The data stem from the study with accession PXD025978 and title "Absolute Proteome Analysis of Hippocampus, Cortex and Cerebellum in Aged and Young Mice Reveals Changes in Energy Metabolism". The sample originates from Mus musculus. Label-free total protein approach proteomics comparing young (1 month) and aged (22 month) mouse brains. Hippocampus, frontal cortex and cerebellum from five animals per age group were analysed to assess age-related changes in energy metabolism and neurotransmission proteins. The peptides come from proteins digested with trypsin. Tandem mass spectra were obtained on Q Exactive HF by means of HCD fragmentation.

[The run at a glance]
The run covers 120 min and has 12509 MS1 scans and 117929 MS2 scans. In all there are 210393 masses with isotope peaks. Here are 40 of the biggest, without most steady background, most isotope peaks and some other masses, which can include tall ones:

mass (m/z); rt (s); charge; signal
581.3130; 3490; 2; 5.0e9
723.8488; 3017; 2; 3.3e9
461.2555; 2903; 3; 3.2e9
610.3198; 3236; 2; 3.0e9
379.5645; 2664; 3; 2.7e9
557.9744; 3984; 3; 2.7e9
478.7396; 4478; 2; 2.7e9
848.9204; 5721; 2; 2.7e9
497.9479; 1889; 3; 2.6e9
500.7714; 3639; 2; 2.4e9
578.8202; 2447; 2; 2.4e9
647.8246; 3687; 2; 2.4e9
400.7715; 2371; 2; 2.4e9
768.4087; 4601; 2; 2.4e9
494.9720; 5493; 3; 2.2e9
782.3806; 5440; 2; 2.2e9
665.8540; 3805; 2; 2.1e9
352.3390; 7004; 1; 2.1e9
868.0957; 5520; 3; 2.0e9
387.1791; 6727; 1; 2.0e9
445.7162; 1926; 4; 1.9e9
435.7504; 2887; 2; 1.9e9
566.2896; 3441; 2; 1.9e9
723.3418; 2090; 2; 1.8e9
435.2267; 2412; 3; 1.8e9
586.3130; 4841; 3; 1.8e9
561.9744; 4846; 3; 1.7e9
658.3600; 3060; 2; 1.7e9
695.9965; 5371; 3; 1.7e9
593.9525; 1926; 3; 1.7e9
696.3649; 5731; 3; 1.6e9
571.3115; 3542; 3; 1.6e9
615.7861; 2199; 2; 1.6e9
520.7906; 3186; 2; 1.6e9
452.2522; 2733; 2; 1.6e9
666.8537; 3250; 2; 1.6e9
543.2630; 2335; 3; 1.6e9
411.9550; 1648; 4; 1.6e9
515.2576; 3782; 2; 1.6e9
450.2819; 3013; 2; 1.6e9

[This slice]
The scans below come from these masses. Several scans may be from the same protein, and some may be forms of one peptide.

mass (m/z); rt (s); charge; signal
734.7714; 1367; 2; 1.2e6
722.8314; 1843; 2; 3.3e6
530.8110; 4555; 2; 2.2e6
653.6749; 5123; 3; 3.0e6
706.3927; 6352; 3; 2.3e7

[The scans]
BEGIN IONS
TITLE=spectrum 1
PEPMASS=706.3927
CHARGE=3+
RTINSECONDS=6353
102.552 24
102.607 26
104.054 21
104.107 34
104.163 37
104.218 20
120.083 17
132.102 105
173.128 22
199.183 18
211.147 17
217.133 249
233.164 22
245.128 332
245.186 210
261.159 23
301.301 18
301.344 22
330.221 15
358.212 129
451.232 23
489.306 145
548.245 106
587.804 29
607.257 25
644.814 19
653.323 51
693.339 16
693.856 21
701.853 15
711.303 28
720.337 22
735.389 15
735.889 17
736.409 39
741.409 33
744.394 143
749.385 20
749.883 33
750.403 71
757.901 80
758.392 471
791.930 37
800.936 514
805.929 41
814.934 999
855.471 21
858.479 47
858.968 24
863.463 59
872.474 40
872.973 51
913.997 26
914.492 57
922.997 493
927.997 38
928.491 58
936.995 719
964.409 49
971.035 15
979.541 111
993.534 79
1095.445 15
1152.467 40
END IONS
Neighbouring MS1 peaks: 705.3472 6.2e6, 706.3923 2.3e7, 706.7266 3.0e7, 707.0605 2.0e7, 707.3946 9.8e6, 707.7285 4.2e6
Sequence: EFRDYPPLRMPIIPFLL
Posterior probability: 99%
Next best: none
Matched peaks: y1 +L at 132.10; y2 +L at 245.19; y4 +PF at 489.31; b4 at 548.25; b5 +Y at 711.30; b9 2+ at 587.80; b10 2+ +M at 653.32; b11 2+ +P at 701.85; b12 2+ +I at 758.39; b13 2+ +I at 814.93; b14 2+ +P at 863.46; b15 2+ +F at 937.00; b16 2+ +L at 993.53; b10-NH3 2+ at 644.81; b11-NH3 2+ at 693.34; b12-H2O 2+ at 749.39; b12-NH3 2+ at 749.88; b13-H2O 2+ at 805.93; b15-H2O 2+ at 928.00; int PF-CO at 217.13; int FL-CO at 233.16; int PF at 245.13; int FL at 261.16; int IPF at 358.21; immonium M at 104.05; immonium F at 120.08; b15-H2O 2+ isotope at 928.49

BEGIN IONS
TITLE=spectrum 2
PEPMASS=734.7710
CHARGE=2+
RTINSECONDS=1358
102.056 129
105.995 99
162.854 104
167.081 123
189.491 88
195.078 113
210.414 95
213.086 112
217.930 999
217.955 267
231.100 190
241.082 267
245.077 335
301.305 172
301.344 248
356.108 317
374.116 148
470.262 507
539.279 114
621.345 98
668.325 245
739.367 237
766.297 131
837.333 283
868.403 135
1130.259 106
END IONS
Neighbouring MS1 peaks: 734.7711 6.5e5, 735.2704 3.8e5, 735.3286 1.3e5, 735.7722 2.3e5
Sequence: unknown

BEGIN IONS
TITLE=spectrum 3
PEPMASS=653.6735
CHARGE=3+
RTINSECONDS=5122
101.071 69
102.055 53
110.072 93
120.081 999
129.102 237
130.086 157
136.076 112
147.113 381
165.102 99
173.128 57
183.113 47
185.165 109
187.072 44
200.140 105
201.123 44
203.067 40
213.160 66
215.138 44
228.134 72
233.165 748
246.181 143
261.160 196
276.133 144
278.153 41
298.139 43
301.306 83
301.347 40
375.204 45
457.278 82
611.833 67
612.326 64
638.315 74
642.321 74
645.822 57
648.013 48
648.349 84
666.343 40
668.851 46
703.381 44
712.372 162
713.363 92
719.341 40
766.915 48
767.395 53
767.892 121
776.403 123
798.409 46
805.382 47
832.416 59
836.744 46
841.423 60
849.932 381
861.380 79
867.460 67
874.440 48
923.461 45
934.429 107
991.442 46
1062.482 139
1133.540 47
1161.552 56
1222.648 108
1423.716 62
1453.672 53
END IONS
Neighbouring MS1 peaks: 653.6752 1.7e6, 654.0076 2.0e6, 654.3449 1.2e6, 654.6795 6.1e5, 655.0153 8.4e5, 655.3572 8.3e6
Sequence: FIFQSNPYFRNEGLVK
Posterior probability: 90%
Next best: none
Matched peaks: y1 +K at 147.11; y2 +V at 246.18; y10 at 1222.65; y10 2+ at 611.83; y11 2+ +N at 668.85; y12 +S at 1423.72; y12 2+ at 712.37; y13 2+ +Q at 776.40; y14 2+ +F at 849.93; b2 +FI at 261.16; y1-H2O at 129.10; y1-NH3 at 130.09; y13-H2O 2+ at 767.40; y13-NH3 2+ at 767.89; y14-NH3 2+ at 841.42; b6-H2O at 719.34; b10-NH3 2+ at 642.32; a2 at 233.17; int LV-CO at 185.17; int EG at 187.07; int LV at 213.16; int FQ at 276.13; immonium Q at 101.07; immonium E at 102.06; immonium F at 120.08; immonium Y at 136.08

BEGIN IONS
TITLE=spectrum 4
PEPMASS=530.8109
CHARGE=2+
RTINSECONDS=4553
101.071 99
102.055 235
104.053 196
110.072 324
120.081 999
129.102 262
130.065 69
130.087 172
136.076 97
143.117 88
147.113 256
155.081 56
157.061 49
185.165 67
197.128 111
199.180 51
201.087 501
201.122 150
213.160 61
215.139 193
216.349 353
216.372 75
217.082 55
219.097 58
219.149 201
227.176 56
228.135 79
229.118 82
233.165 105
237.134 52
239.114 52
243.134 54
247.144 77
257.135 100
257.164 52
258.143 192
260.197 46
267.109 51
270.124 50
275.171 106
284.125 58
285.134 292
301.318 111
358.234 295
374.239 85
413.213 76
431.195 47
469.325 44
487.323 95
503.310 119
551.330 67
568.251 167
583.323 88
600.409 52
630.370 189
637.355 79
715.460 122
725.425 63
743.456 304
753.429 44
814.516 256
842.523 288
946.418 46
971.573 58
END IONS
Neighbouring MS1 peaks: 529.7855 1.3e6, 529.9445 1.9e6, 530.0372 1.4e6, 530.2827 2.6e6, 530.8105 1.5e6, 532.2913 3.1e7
Sequence: no reliable match

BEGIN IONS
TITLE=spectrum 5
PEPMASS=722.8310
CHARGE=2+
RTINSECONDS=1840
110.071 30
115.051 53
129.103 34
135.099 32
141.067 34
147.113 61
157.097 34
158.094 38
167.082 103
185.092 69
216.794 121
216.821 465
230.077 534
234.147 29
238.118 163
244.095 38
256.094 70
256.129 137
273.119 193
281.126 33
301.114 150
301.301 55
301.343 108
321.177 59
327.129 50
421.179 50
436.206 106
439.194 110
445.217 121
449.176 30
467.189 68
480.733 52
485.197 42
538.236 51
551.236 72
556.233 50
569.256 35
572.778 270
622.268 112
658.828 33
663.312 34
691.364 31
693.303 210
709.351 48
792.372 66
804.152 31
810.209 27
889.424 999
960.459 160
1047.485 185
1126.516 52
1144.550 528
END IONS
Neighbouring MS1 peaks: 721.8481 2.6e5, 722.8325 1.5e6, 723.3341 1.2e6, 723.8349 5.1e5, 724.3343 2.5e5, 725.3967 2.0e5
Sequence: GGDAPSAPVAADDSSK
Posterior probability: 99%
Next best: none
Matched peaks: y1 +K at 147.11; y2 +S at 234.15; y3 +S at 321.18; y4 +D at 436.21; y5 +D at 551.24; y6 +A at 622.27; y7 +A at 693.30; y8 +V at 792.37; y9 +P at 889.42; y9 2+ at 445.22; y10 +A at 960.46; y10 2+ at 480.73; y11 +S at 1047.49; y12 +P at 1144.55; y12 2+ at 572.78; b2 +GG at 115.05; b3 +D at 230.08; b4 +A at 301.11; b6 +PS at 485.20; b7 +A at 556.23; y1-H2O at 129.10; b6-H2O at 467.19; a4 at 273.12; int PS-CO at 157.10; int PS-H2O at 167.08; int PS at 185.09; int APS-H2O at 238.12; int GDA at 244.10; int APS at 256.13; int PVAADD at 569.26

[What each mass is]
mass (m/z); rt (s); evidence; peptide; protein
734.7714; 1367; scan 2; unassigned; -
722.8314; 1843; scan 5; GGDAPSAPVAADDSSK; Tspyl4
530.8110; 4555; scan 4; unassigned; -
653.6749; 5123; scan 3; FIFQSNPYFRNEGLVK; Tspyl4
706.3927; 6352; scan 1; EFRDYPPLRMPIIPFLL; Tecr

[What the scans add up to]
- Scans 3 and 5: 2 peptides of Testis-specific Y-encoded-like protein 4 (Tspyl4, Q8VD63). These scans cover residues 91-106 and 290-305 of its 406 residues.